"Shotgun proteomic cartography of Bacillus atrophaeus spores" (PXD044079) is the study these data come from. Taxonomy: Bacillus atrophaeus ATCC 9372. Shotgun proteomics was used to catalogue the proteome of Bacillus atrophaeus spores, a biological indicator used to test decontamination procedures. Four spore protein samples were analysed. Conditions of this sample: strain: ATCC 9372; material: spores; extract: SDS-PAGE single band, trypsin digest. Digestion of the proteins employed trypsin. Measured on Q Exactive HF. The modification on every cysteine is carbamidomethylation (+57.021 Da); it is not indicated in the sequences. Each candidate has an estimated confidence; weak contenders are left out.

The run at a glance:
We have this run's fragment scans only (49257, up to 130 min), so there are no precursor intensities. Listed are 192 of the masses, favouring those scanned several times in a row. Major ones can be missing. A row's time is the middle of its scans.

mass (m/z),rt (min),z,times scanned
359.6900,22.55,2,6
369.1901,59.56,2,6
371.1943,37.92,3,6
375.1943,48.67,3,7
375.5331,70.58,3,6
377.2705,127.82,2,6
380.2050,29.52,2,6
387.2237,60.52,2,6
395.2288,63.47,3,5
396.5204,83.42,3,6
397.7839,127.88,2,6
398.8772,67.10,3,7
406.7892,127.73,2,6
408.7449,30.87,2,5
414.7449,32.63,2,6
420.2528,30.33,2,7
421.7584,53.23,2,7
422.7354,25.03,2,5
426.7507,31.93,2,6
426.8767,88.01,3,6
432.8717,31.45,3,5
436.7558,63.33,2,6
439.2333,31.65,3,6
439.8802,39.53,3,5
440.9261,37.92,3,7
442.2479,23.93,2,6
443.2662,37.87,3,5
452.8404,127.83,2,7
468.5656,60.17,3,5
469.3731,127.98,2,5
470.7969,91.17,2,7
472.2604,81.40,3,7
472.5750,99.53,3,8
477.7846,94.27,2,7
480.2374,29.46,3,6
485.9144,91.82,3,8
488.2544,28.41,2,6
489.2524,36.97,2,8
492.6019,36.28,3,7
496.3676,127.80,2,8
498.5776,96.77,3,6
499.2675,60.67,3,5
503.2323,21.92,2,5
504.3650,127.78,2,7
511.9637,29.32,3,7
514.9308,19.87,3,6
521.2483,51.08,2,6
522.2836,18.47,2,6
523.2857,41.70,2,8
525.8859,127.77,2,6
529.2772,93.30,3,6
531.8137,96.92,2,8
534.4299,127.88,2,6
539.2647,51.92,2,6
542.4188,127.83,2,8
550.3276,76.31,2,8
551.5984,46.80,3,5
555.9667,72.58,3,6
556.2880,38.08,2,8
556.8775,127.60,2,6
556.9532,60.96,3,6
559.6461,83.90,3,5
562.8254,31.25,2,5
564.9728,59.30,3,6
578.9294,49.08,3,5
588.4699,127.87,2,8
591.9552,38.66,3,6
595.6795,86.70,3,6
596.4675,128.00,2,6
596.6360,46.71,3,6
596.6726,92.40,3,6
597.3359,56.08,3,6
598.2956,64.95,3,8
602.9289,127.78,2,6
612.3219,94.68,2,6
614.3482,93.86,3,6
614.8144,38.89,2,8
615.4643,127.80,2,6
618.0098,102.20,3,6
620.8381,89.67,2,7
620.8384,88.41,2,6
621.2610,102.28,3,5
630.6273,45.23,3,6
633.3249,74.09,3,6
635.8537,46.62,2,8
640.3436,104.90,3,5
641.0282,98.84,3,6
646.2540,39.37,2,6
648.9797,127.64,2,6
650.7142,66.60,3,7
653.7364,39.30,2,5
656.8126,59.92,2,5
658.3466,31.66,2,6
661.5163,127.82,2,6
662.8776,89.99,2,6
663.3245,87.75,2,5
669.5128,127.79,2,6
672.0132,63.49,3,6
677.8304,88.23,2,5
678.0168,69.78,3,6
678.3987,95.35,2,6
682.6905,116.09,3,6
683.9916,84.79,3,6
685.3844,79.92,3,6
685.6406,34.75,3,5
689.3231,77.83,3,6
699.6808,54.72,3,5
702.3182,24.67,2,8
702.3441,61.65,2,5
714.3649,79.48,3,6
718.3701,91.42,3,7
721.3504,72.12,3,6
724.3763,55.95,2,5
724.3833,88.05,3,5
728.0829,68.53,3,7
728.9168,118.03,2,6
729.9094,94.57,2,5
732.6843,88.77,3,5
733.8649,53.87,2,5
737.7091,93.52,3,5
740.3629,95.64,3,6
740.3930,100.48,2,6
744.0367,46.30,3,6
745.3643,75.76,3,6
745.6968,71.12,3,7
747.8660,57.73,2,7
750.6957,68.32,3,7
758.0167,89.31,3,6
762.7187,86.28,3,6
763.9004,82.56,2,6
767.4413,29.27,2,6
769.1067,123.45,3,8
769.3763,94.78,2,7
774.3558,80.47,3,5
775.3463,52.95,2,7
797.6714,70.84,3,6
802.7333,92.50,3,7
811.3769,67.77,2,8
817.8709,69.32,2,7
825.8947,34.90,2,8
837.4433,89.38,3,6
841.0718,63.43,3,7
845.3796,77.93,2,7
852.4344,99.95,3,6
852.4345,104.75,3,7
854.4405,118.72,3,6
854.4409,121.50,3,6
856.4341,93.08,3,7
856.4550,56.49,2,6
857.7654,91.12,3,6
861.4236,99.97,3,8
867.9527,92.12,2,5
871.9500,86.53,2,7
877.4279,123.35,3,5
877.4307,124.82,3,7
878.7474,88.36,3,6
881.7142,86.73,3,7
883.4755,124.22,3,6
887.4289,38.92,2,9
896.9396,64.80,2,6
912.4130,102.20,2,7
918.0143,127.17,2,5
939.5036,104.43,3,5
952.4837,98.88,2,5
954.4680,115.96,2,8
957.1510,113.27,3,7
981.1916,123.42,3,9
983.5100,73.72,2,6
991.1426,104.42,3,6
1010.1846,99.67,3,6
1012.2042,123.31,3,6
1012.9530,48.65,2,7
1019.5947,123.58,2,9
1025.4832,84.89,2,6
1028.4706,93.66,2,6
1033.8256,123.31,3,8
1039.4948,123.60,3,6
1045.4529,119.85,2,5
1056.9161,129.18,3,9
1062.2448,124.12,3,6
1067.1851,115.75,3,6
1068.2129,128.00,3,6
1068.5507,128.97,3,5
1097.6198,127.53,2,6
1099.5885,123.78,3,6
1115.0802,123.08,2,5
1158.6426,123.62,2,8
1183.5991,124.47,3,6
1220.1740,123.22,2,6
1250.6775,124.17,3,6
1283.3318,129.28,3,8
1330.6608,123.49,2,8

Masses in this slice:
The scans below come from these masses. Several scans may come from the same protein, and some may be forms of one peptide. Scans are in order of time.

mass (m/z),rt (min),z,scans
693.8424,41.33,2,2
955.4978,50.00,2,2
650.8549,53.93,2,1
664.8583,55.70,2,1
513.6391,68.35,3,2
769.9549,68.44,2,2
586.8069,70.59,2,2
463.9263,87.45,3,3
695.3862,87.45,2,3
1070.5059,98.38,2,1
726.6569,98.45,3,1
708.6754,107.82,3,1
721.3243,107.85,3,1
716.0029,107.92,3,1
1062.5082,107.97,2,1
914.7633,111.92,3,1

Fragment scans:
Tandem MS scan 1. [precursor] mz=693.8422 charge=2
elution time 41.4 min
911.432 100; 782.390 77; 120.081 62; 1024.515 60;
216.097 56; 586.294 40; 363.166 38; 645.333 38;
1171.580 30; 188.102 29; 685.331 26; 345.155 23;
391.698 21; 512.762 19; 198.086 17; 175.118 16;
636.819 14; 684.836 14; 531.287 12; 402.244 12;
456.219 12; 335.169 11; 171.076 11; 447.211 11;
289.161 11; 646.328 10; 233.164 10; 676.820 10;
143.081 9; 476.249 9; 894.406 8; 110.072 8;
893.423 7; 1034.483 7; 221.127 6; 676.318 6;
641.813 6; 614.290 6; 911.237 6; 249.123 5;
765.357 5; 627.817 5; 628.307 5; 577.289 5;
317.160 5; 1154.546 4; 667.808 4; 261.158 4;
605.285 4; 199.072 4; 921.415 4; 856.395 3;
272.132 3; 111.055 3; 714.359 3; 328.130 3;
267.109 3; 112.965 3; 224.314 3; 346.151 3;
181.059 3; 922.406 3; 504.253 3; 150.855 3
Explained peaks: 110.072: H immonium, 120.081: F immonium, 175.118: y(1)+, 188.102: a(2)+, 198.086: b(2)-H2O+, 199.072: b(2)-NH3+, 216.097: b(2)+, 221.127: internal TF-CO, 233.164: internal FI-CO, 249.123: internal TF, 261.158: internal FI, 267.109: internal EH, 272.132: y(2)-NH3+, 289.161: y(2)+, 335.169: a(3)+, 345.155: b(3)-H2O+, 363.166: b(3)+, 391.698: y(6)++, 402.244: y(3)+, 447.211: y(7)-H2O++, 456.219: y(7)++, 476.249: b(4)+, 504.253: y(8)-NH3++, 512.762: y(8)++, 531.287: y(4)+, 577.289: y(9)-H2O++, 586.294: y(9)++, 605.285: b(5)+, 627.817: y(10)-H2O++, 628.307: y(5)-NH3+, 636.819: y(10)++, 645.333: y(5)+, 684.836: precursor-H2O++, 685.331: precursor-NH3++, 765.357: y(6)-NH3+, 782.390: y(6)+, 856.395: b(7)+, 893.423: y(7)-H2O+, 894.406: y(7)-NH3+, 911.432: y(7)+, 1024.515: y(8)+, 1154.546: y(9)-NH3+, 1171.580: y(9)+
Assignment: NTFIEHNEINR
ID confidence: secure, 99%
Protein: Ribonuclease J (rnj, A0ABM5LVU7)

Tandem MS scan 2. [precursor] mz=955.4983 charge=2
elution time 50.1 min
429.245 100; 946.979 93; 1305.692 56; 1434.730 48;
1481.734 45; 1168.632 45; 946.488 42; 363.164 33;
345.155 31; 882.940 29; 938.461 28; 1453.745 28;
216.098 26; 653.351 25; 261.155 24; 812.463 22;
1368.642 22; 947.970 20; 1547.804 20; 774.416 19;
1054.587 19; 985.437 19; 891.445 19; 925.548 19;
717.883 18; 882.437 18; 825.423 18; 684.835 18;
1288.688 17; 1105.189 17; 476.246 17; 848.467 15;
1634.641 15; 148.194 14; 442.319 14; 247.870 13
Compared with scan 1, this peptide measures about 523.31 Da heavier. Recurring here: scan 1's b(2)+, b(3)+ and b(4)+. Moved by the same mass: scan 1's y(2)+ to 812.463 (y(7)+ here), y(3)+ to 925.548 (y(8)+ here), y(4)+ to 1054.587 (y(9)+ here), y(5)+ to 1168.632 (y(10)+ here), y(6)+ to 1305.692 (y(11)+ here).
Explained peaks: 216.098: b(2)+, 261.155: y(2)+, 345.155: b(3)-H2O+, 363.164: b(3)+, 429.245: y(4)+, 476.246: b(4)+, 653.351: y(11)++, 684.835: b(11)++, 717.883: y(12)++, 774.416: y(13)++, 812.463: y(7)+, 825.423: b(14)++, 882.437: b(15)++, 882.940: b(15)++ M+1, 925.548: y(8)+, 946.488: precursor-H2O++, 946.979: precursor-NH3++, 985.437: b(8)+, 1054.587: y(9)+, 1168.632: y(10)+, 1288.688: y(11)-NH3+, 1305.692: y(11)+, 1368.642: b(11)+, 1434.730: y(12)+, 1453.745: a(12)+, 1481.734: b(12)+, 1547.804: y(13)+
Assignment: NTFIEHNEINRIPANK
ID confidence: secure, 99%
Protein: Ribonuclease J (rnj, A0ABM5LVU7)

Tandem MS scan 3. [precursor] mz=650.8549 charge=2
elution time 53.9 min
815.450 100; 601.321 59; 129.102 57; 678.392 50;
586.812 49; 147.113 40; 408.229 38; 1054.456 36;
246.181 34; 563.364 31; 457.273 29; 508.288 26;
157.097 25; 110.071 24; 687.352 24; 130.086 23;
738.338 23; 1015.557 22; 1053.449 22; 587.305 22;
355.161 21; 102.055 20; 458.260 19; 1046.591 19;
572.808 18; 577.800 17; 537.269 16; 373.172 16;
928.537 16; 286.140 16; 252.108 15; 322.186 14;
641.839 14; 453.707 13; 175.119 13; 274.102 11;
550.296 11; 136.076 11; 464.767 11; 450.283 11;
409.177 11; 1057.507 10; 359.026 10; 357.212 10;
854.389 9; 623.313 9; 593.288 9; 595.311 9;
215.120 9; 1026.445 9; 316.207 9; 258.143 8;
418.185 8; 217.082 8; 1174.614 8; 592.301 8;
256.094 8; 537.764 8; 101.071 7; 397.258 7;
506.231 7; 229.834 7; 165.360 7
Explained peaks: 102.055: E immonium, 110.071: H immonium, 129.102: a(2)+, 130.086: y(1)-NH3+, 147.113: y(1)+, 157.097: b(2)+, 217.082: internal ES, 256.094: internal GES-H2O, 258.143: a(3)+, 274.102: internal GES, 286.140: b(3)+, 355.161: b(4)-H2O+, 373.172: b(4)+, 408.229: y(6)++, 450.283: y(3)+, 464.767: y(7)++, 508.288: y(8)++, 563.364: y(4)+, 572.808: y(9)++, 577.800: b(10)++, 601.321: y(10)++, 623.313: b(6)+, 641.839: precursor-H2O++, 678.392: y(5)+, 738.338: b(7)+, 815.450: y(6)+, 928.537: y(7)+, 1015.557: y(8)+
Assignment: VGESIHDIFRK
ID confidence: secure, 99%
Protein: Ribonuclease J (rnj, A0ABM5LVU7)

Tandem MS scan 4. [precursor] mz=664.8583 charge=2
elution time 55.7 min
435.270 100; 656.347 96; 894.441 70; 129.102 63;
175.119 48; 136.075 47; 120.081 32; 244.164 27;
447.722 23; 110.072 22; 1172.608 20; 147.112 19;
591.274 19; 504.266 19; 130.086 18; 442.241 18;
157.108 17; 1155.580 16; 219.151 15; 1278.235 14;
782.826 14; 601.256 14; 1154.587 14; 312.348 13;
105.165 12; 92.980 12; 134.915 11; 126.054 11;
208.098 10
Explained peaks: 110.072: H immonium, 120.081: F immonium, 157.108: y(1)-H2O+, 175.119: y(1)+, 435.270: y(3)+, 442.241: b(4)+, 447.722: b(8)++, 504.266: b(9)++, 656.347: precursor-NH3++, 894.441: b(8)+, 1154.587: b(10)+, 1155.580: y(10)-NH3+, 1172.608: y(10)+
Assignment: RVGESIHDIFR
ID confidence: secure, 99%
Protein: Ribonuclease J (rnj, A0ABM5LVU7)

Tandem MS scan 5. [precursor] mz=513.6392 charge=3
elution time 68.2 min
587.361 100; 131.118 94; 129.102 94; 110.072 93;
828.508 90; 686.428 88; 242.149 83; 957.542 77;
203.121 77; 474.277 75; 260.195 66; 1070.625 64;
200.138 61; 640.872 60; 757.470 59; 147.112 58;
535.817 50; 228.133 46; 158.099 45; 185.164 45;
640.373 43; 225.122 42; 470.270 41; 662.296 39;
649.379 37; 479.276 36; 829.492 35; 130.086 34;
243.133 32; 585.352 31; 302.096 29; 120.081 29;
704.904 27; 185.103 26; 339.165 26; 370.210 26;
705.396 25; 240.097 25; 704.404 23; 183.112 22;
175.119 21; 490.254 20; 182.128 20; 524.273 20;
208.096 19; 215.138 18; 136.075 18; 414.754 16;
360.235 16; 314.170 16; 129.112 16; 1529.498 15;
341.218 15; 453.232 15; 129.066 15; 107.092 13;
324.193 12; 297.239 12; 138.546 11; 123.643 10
Explained peaks: 129.102: y(1)-H2O+, 129.112: R immonium, 130.086: y(1)-NH3+, 147.112: y(1)+, 200.138: internal QV-CO, 215.138: internal IE-CO, 225.122: b(2)-NH3+, 228.133: internal QV, 242.149: b(2)+, 243.133: internal IE, 314.170: internal IEA, 341.218: internal QVI, 360.235: y(3)+, 370.210: b(3)+, 414.754: y(8)++, 470.270: y(9)-H2O++, 474.277: y(4)+, 479.276: y(9)++, 535.817: y(10)++, 585.352: y(11)++, 587.361: y(5)+, 640.373: y(12)-H2O++, 640.872: y(12)-NH3++, 649.379: y(12)++, 686.428: y(6)+, 704.404: y(13)-H2O++, 704.904: y(13)-NH3++, 757.470: y(7)+, 828.508: y(8)+, 957.542: y(9)+, 1070.625: y(10)+
Assignment: LQQVIEAAVLNGRK
ID confidence: secure, 99%
Protein: Ribonuclease J (rnj, A0ABM5LVU7)

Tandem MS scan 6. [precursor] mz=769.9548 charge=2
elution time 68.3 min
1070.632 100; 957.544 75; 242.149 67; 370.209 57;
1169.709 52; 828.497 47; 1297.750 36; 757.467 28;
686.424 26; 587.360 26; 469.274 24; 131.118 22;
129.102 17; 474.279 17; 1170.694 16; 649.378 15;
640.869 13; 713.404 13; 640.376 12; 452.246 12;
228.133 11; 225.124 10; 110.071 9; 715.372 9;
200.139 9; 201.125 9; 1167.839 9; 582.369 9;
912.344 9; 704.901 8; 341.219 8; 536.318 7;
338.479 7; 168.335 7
Same neutral mass as scan 5, in a different charge state and at about the same time. Recurring here: that scan's y(4)+, y(5)+, y(6)+, y(7)+, y(8)+, y(9)+, y(10)+ and y(12)++.
Explained peaks: 129.102: y(1)-H2O+, 200.139: internal QV-CO, 225.124: b(2)-NH3+, 228.133: internal QV, 242.149: b(2)+, 341.219: internal QVI, 370.209: b(3)+, 452.246: b(4)-NH3+, 469.274: b(4)+, 474.279: y(4)+, 582.369: b(5)+, 587.360: y(5)+, 640.376: y(12)-H2O++, 640.869: y(12)-NH3++, 649.378: y(12)++, 686.424: y(6)+, 704.901: y(13)-NH3++, 713.404: y(13)++, 757.467: y(7)+, 828.497: y(8)+, 957.544: y(9)+, 1070.632: y(10)+, 1169.709: y(11)+, 1297.750: y(12)+
Assignment: LQQVIEAAVLNGRK
ID confidence: secure, 99%
Protein: Ribonuclease J (rnj, A0ABM5LVU7)

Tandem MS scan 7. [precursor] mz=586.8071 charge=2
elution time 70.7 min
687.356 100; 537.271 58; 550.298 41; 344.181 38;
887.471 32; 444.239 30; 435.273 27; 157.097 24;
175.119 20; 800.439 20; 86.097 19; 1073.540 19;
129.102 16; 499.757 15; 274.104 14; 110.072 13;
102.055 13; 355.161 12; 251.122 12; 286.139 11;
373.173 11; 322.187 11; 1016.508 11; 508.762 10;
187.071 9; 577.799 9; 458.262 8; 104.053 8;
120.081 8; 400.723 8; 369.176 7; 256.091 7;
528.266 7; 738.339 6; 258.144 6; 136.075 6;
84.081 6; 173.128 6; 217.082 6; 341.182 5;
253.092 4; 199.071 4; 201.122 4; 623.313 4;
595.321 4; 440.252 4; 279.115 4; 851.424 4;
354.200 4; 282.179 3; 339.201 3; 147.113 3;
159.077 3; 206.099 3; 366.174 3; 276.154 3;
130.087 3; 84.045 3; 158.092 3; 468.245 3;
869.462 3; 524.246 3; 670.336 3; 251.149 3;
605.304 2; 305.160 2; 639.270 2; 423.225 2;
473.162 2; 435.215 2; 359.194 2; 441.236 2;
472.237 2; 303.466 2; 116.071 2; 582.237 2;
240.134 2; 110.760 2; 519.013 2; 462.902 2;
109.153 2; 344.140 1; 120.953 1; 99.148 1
Against scan 3, this peptide measures about 128.10 Da lighter. Shared peaks include scan 3's b(2)+, b(3)+, b(4)+, b(6)+ and b(7)+. Shifted by that mass, divided by the ion's charge: that scan's y(3)+ to 322.187 (y(2)+ here), y(4)+ to 435.273 (y(3)+ here), y(5)+ to 550.298 (y(4)+ here), y(6)+ to 687.356 (y(5)+ here), y(6)++ to 344.181 (y(5)++ here).
Explained peaks: 84.045: E-H2O immonium, 86.097: L/I immonium, 102.055: E immonium, 110.072: H immonium, 120.081: F immonium, 129.102: a(2)+, 157.097: b(2)+, 158.092: y(1)-NH3+, 159.077: internal GE-CO, 173.128: internal SI-CO, 175.119: y(1)+, 187.071: internal GE, 199.071: internal ES-H2O, 201.122: internal SI, 217.082: internal ES, 251.149: internal IH, 253.092: internal HD, 256.091: internal GES-H2O, 258.144: a(3)+, 274.104: internal GES, 286.139: b(3)+, 305.160: y(2)-NH3+, 322.187: y(2)+, 344.181: y(5)++, 355.161: b(4)-H2O+, 366.174: internal IHD, 373.173: b(4)+, 400.723: y(6)++, 435.273: y(3)+, 444.239: y(7)++, 468.245: b(5)-H2O+, 508.762: y(8)++, 528.266: y(9)-H2O++, 537.271: y(9)++, 550.298: y(4)+, 577.799: precursor-H2O++, 595.321: a(6)+, 605.304: b(6)-H2O+, 623.313: b(6)+, 670.336: y(5)-NH3+, 687.356: y(5)+, 738.339: b(7)+, 800.439: y(6)+, 851.424: b(8)+, 869.462: y(7)-H2O+, 887.471: y(7)+, 1016.508: y(8)+, 1073.540: y(9)+
Assignment: VGESIHDIFR
ID confidence: secure, 99%
Protein: Ribonuclease J (rnj, A0ABM5LVU7)

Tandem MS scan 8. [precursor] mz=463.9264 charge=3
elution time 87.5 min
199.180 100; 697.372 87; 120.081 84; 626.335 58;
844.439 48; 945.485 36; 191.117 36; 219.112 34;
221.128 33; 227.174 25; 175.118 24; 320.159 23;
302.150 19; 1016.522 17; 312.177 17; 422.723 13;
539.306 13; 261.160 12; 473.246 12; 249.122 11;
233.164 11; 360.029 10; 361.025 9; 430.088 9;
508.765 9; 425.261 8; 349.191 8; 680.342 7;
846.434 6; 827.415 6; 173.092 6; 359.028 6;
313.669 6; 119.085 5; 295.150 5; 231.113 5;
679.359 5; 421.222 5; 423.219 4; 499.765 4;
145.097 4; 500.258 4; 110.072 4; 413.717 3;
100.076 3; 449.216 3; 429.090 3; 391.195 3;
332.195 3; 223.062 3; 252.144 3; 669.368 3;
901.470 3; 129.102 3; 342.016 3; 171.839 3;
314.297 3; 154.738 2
Explained peaks: 110.072: H immonium, 120.081: F immonium, 145.097: internal AT-CO, 173.092: internal AT, 175.118: y(1)+, 191.117: internal FA-CO, 199.180: a(2)+, 219.112: internal FA, 221.128: internal TF-CO, 227.174: b(2)+, 231.113: internal TF-H2O, 233.164: internal IF-CO, 249.122: internal TF, 261.160: internal IF, 295.150: y(2)-NH3+, 302.150: internal FAT-H2O, 312.177: y(2)+, 313.669: y(5)++, 320.159: internal FAT, 332.195: internal IFA, 349.191: y(6)++, 391.195: internal ATFA, 413.717: y(7)-H2O++, 422.723: y(7)++, 425.261: y(3)+, 473.246: y(8)++, 499.765: y(9)-H2O++, 508.765: y(9)++, 539.306: y(4)+, 626.335: y(5)+, 679.359: y(6)-H2O+, 680.342: y(6)-NH3+, 697.372: y(6)+, 827.415: y(7)-NH3+, 844.439: y(7)+, 945.485: y(8)+, 1016.522: y(9)+
Assignment: IIFATFASNIHR
ID confidence: secure, 99%
Protein: Ribonuclease J (rnj, A0ABM5LVU7)

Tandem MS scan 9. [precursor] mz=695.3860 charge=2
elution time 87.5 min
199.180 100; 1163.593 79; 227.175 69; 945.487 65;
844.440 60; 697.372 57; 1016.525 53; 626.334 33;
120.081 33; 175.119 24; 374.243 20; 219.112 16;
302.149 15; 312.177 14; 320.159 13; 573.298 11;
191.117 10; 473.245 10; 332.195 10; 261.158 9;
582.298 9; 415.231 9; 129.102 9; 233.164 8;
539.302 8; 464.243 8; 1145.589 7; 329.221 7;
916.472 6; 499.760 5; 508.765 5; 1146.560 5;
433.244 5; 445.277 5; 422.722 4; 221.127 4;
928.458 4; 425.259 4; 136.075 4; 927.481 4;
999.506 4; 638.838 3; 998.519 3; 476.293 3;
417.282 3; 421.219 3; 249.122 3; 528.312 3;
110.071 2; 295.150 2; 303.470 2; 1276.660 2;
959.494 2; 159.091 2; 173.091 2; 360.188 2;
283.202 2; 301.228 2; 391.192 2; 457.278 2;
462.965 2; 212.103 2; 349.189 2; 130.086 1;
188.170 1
Same neutral mass as scan 8, in a different charge state and at about the same time. The peaks in common include that scan's y(6)+, y(6)++, y(7)+, y(7)++, y(8)+, y(8)++, y(9)+ and y(9)++.
Explained peaks: 110.071: H immonium, 120.081: F immonium, 173.091: internal AT, 175.119: y(1)+, 191.117: internal FA-CO, 199.180: a(2)+, 219.112: internal FA, 221.127: internal TF-CO, 227.175: b(2)+, 233.164: internal IF-CO, 249.122: internal TF, 261.158: internal IF, 295.150: y(2)-NH3+, 302.149: internal FAT-H2O, 312.177: y(2)+, 320.159: internal FAT, 332.195: internal IFA, 349.189: y(6)++, 374.243: b(3)+, 417.282: a(4)+, 422.722: y(7)++, 425.259: y(3)+, 433.244: internal IFAT, 445.277: b(4)+, 464.243: y(8)-H2O++, 473.245: y(8)++, 499.760: y(9)-H2O++, 508.765: y(9)++, 528.312: b(5)-H2O+, 539.302: y(4)+, 573.298: y(10)-H2O++, 582.298: y(10)++, 626.334: y(5)+, 638.838: y(11)++, 697.372: y(6)+, 844.440: y(7)+, 927.481: y(8)-H2O+, 928.458: y(8)-NH3+, 945.487: y(8)+, 998.519: y(9)-H2O+, 999.506: y(9)-NH3+, 1016.525: y(9)+, 1145.589: y(10)-H2O+, 1146.560: y(10)-NH3+, 1163.593: y(10)+
Assignment: IIFATFASNIHR
ID confidence: secure, 99%
Protein: Ribonuclease J (rnj, A0ABM5LVU7)

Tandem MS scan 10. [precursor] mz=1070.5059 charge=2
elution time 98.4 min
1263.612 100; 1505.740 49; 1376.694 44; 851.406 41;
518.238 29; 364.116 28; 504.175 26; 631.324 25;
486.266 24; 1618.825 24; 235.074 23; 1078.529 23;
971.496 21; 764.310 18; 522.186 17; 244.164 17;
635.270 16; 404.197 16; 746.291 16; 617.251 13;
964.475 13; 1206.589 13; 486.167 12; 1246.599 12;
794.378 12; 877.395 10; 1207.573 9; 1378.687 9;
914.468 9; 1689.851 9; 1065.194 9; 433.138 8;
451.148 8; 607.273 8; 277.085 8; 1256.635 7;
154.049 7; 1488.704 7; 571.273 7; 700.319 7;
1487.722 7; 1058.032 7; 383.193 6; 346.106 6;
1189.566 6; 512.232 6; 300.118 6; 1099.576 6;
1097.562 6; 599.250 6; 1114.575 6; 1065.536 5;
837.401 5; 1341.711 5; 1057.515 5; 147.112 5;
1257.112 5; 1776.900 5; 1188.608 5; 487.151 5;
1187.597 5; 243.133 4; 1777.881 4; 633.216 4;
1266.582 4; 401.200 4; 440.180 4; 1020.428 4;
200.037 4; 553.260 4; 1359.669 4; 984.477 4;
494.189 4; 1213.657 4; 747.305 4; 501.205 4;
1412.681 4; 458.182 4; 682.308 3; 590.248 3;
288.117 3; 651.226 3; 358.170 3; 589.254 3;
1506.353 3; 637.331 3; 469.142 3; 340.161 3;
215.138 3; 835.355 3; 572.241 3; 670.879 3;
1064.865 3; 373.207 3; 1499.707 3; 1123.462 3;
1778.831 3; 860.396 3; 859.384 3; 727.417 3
Explained peaks: 147.112: y(1)+, 235.074: b(2)+, 244.164: y(2)+, 277.085: internal M[Oxidation]E, 288.117: internal ESA, 300.118: b(3)-CH4SO+, 346.106: b(3)-H2O+, 364.116: b(3)+, 401.200: internal ESAI, 404.197: y(3)+, 433.138: b(4)-H2O+, 451.148: b(4)+, 494.189: a(5)+, 501.205: y(4)-NH3+, 504.175: b(5)-H2O+, 518.238: y(4)+, 522.186: b(5)+, 571.273: b(6)-CH4SO+, 607.273: a(6)+, 617.251: b(6)-H2O+, 631.324: y(5)+, 635.270: b(6)+, 746.291: b(7)-H2O+, 764.310: b(7)+, 794.378: y(6)+, 851.406: y(7)+, 859.384: b(8)-H2O+, 877.395: b(8)+, 964.475: y(8)+, 1078.529: y(9)+, 1189.566: y(10)-NH3+, 1206.589: y(10)+, 1246.599: y(11)-NH3+, 1263.612: y(11)+, 1359.669: y(12)-NH3+, 1376.694: y(12)+, 1487.722: y(13)-H2O+, 1488.704: y(13)-NH3+, 1505.740: y(13)+, 1618.825: y(14)+, 1689.851: y(15)+, 1776.900: y(16)+
Assignment: SM[Oxidation]ESAIEIGQNLGYINCPK
ID confidence: secure, 99%
Protein: Ribonuclease J (rnj, A0ABM5LVU7)
Looks chimeric with: ELAESGIHFIGTGVSGGEEGALKGPSIMPGGQK [z=3] - 243.133: b(2)+, 486.266: y(5)+, 914.468: y(9)+, 971.496: y(10)+, 984.477: b(9)+, 1097.562: b(10)+

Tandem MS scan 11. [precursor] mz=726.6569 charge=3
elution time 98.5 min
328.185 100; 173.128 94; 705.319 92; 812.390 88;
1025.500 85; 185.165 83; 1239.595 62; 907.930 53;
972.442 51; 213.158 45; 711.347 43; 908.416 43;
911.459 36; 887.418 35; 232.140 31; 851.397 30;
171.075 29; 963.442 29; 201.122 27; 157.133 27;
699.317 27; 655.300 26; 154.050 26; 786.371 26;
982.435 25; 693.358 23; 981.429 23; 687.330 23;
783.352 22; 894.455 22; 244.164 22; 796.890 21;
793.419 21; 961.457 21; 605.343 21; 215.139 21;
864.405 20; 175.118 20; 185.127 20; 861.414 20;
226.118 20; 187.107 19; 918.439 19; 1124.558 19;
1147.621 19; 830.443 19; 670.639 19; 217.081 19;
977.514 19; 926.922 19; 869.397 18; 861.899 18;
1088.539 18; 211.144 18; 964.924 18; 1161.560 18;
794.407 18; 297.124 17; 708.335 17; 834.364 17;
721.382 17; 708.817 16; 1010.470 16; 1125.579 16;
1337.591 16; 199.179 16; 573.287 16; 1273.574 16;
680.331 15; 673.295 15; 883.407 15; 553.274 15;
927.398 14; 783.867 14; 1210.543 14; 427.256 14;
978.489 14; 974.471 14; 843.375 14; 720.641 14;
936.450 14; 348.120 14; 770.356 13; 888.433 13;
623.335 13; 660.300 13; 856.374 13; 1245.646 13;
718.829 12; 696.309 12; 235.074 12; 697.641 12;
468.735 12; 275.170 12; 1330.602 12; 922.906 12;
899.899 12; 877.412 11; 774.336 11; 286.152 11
Explained peaks: nothing assigned
Assignment: no confident match

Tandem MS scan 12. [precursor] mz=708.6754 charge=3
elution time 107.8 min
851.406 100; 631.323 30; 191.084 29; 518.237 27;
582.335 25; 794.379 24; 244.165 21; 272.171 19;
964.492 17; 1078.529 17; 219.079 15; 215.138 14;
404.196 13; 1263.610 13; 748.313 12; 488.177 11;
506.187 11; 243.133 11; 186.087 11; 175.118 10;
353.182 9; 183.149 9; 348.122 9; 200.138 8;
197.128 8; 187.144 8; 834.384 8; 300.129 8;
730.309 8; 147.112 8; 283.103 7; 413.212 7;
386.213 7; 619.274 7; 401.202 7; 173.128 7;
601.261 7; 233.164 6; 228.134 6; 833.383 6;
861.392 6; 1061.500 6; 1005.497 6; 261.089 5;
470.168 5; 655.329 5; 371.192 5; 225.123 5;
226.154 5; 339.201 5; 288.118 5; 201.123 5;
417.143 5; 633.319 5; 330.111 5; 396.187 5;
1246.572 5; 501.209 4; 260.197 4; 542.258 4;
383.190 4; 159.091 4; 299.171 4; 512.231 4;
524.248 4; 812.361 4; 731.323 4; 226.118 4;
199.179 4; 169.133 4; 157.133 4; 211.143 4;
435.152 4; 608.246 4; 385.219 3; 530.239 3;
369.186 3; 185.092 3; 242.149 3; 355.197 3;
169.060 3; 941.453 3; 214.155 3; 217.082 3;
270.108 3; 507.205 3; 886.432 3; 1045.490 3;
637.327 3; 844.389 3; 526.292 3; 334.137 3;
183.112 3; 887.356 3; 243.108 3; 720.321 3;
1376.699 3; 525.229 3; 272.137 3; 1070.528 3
Against scan 10, the neutral mass is about 15.99 Da lighter. Recurring here: scan 10's y(4)+, y(5)+, y(6)+, y(7)+, y(8)+, y(9)+, y(11)+ and y(12)+. Moved by the same mass: scan 10's b(2)+ to 219.079, b(3)+ to 348.122, b(4)+ to 435.152, b(5)+ to 506.187, b(6)+ to 619.274.
Explained peaks: 147.112: y(1)+, 186.087: internal GQ, 191.084: a(2)+, 200.138: internal NL-CO, 215.138: internal IE-CO, 217.082: internal ES, 219.079: b(2)+, 225.123: internal IE-H2O, 226.154: y(2)-H2O+, 228.134: internal NL, 243.108: internal QN, 243.133: internal IE, 244.165: y(2)+, 261.089: internal ME, 270.108: internal ESA-H2O, 288.118: internal ESA, 299.171: internal IGQ, 300.129: internal GQN, 330.111: b(3)-H2O+, 348.122: b(3)+, 401.202: internal ESAI, 404.196: y(3)+, 413.212: internal IGQN, 417.143: b(4)-H2O+, 435.152: b(4)+, 488.177: b(5)-H2O+, 501.209: y(4)-NH3+, 506.187: b(5)+, 518.237: y(4)+, 601.261: b(6)-H2O+, 619.274: b(6)+, 631.323: y(5)+, 720.321: a(7)+, 730.309: b(7)-H2O+, 748.313: b(7)+, 794.379: y(6)+, 834.384: y(7)-NH3+, 851.406: y(7)+, 861.392: b(8)+, 964.492: y(8)+, 1061.500: y(9)-NH3+, 1078.529: y(9)+, 1246.572: y(11)-NH3+, 1263.610: y(11)+, 1376.699: y(12)+
Assignment: SMESAIEIGQNLGYINCPK
ID confidence: secure, 99%
Protein: Ribonuclease J (rnj, A0ABM5LVU7)

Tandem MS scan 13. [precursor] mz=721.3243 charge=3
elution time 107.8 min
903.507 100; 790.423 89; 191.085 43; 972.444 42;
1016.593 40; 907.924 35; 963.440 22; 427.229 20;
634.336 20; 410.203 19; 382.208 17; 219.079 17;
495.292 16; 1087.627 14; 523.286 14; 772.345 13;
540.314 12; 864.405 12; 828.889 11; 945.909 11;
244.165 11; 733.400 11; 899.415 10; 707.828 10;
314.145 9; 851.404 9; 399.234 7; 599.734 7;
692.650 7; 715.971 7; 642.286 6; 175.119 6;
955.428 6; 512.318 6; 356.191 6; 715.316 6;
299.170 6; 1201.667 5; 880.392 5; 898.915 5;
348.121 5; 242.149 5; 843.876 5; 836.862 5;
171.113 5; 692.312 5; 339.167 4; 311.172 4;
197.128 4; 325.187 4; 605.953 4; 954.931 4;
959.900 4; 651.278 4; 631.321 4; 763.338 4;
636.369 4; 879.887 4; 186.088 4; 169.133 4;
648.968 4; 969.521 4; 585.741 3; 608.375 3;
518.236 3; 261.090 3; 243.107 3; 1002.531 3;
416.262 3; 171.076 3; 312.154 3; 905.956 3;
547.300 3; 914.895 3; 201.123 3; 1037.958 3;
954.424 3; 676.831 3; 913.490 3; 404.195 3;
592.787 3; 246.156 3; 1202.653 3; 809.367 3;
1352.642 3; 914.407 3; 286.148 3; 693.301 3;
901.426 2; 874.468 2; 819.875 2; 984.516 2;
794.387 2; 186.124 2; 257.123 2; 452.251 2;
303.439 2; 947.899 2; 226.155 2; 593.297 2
Explained peaks: nothing assigned
Assignment: no peptide assigned

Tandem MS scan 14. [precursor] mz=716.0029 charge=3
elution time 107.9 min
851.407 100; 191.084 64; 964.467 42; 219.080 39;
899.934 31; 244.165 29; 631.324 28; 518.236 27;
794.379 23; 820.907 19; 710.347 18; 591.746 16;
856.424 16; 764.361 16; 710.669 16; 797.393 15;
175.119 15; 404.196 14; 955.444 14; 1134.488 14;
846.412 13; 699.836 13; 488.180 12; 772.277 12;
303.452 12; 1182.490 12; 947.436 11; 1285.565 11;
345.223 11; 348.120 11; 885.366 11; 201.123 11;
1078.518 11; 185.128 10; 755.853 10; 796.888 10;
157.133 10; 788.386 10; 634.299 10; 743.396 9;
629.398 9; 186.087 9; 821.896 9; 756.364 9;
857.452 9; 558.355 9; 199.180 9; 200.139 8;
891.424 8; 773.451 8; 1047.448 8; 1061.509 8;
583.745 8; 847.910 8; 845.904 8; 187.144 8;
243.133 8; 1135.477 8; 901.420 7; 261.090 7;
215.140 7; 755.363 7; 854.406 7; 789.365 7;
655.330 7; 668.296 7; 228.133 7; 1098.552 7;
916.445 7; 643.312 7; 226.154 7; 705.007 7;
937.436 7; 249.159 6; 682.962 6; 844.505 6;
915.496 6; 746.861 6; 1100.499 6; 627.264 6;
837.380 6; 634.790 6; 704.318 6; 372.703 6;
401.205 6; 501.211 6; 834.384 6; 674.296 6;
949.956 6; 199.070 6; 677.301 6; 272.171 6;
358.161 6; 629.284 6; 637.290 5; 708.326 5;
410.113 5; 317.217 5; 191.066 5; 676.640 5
Explained peaks: nothing assigned
Assignment: none found

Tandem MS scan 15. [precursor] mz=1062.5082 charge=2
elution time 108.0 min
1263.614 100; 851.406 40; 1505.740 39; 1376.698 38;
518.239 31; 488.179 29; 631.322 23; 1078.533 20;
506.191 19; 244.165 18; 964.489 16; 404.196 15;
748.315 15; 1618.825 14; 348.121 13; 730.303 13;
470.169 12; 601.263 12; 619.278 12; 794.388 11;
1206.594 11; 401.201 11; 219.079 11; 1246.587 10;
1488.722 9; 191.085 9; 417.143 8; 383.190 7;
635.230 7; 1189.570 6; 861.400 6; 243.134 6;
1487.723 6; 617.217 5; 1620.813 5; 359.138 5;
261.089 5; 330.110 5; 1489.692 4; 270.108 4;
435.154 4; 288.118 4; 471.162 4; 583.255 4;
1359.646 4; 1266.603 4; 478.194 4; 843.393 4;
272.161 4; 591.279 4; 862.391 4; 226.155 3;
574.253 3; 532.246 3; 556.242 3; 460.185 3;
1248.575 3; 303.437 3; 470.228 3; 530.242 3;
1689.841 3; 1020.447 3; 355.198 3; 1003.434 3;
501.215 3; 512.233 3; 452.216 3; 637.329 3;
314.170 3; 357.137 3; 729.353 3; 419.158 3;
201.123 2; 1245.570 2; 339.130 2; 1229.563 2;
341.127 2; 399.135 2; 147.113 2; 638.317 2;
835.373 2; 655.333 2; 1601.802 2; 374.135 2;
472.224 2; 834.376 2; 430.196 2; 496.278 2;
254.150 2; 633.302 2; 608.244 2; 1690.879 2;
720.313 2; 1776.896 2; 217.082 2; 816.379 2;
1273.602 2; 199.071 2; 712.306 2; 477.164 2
Same neutral mass as scan 12, at another charge and at about the same time. Recurring here: that scan's y(4)+, y(5)+, y(6)+, y(7)+, y(8)+, y(9)+, y(11)+ and y(12)+.
Explained peaks: 147.113: y(1)+, 191.085: a(2)+, 199.071: internal ES-H2O, 217.082: internal ES, 219.079: b(2)+, 226.155: y(2)-H2O+, 243.134: internal IE, 244.165: y(2)+, 254.150: internal SAI-H2O, 261.089: internal ME, 270.108: internal ESA-H2O, 272.161: internal SAI, 288.118: internal ESA, 314.170: internal AIE, 330.110: b(3)-H2O+, 348.121: b(3)+, 401.201: internal ESAI, 404.196: y(3)+, 417.143: b(4)-H2O+, 419.158: internal MESA, 435.154: b(4)+, 478.194: a(5)+, 488.179: b(5)-H2O+, 501.215: y(4)-NH3+, 506.191: b(5)+, 518.239: y(4)+, 591.279: a(6)+, 601.263: b(6)-H2O+, 619.278: b(6)+, 631.322: y(5)+, 730.303: b(7)-H2O+, 748.315: b(7)+, 794.388: y(6)+, 834.376: y(7)-NH3+, 835.373: y(7)-NH3+ M+1, 843.393: b(8)-H2O+, 851.406: y(7)+, 861.400: b(8)+, 964.489: y(8)+, 1078.533: y(9)+, 1189.570: y(10)-NH3+, 1206.594: y(10)+, 1246.587: y(11)-NH3+, 1263.614: y(11)+, 1273.602: b(12)+, 1376.698: y(12)+, 1487.723: y(13)-H2O+, 1488.722: y(13)-NH3+, 1505.740: y(13)+, 1601.802: y(14)-NH3+, 1618.825: y(14)+, 1776.896: y(16)+
Assignment: SMESAIEIGQNLGYINCPK
ID confidence: secure, 99%
Protein: Ribonuclease J (rnj, A0ABM5LVU7)

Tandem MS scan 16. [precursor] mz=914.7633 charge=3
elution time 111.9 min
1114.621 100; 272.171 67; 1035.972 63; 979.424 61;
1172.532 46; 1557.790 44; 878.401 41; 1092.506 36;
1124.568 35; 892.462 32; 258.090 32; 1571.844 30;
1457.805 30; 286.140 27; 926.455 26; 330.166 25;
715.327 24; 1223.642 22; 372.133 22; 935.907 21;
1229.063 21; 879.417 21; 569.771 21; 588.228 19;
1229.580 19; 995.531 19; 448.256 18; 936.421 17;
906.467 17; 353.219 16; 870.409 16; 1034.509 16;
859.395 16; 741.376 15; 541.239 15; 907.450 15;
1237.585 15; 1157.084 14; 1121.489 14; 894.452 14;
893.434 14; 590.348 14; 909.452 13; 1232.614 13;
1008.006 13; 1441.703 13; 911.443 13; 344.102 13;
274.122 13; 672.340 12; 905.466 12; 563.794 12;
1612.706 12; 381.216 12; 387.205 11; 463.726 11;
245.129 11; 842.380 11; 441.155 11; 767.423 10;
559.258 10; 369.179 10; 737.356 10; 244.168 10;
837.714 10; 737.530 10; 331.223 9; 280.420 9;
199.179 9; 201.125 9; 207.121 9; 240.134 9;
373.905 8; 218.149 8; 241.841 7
Explained peaks: 286.140: b(3)+, 331.223: y(2)+, 381.216: b(4)-H2O+, 387.205: internal LCL, 463.726: y(7)++, 541.239: b(5)-H2O+, 559.258: b(5)+, 569.771: y(9)++, 672.340: b(6)+, 767.423: b(7)-H2O+, 878.401: y(15)++, 926.455: y(7)+, 935.907: y(16)++, 979.424: y(17)++, 1035.972: y(18)++, 1092.506: y(19)++, 1121.489: y(9)-NH3+, 1172.532: y(20)++, 1229.063: y(21)++, 1237.585: y(10)+
Assignment: EGVLCLLSDSTNSEVPDFTMSERR
ID confidence: probable, 90%
Protein: Ribonuclease J (rnj, A0ABM5LVU7)

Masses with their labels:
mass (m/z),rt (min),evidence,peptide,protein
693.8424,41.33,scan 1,NTFIEHNEINR,rnj
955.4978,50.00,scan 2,NTFIEHNEINRIPANK,rnj
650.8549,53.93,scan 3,VGESIHDIFRK,rnj
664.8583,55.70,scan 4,RVGESIHDIFR,rnj
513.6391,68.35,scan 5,LQQVIEAAVLNGRK,rnj
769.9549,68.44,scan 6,LQQVIEAAVLNGRK,rnj
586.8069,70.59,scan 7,VGESIHDIFR,rnj
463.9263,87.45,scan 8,IIFATFASNIHR,rnj
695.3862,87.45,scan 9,IIFATFASNIHR,rnj
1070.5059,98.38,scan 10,SM[Oxidation]ESAIEIGQNLGYINCPK,rnj
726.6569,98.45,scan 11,unassigned,-
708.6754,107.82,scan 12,SMESAIEIGQNLGYINCPK,rnj
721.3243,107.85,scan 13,unassigned,-
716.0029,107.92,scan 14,unassigned,-
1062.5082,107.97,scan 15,SMESAIEIGQNLGYINCPK,rnj
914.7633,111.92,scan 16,EGVLCLLSDSTNSEVPDFTMSERR,rnj

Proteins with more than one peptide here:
- Scans 1, 2, 3, 4, 5, 6, 7, 8, 9, 10, 12, 15 and 16: 9 peptides of Ribonuclease J (rnj, A0ABM5LVU7). These scans cover residues 187-221, 226-251 and 258-292 of its 555 residues.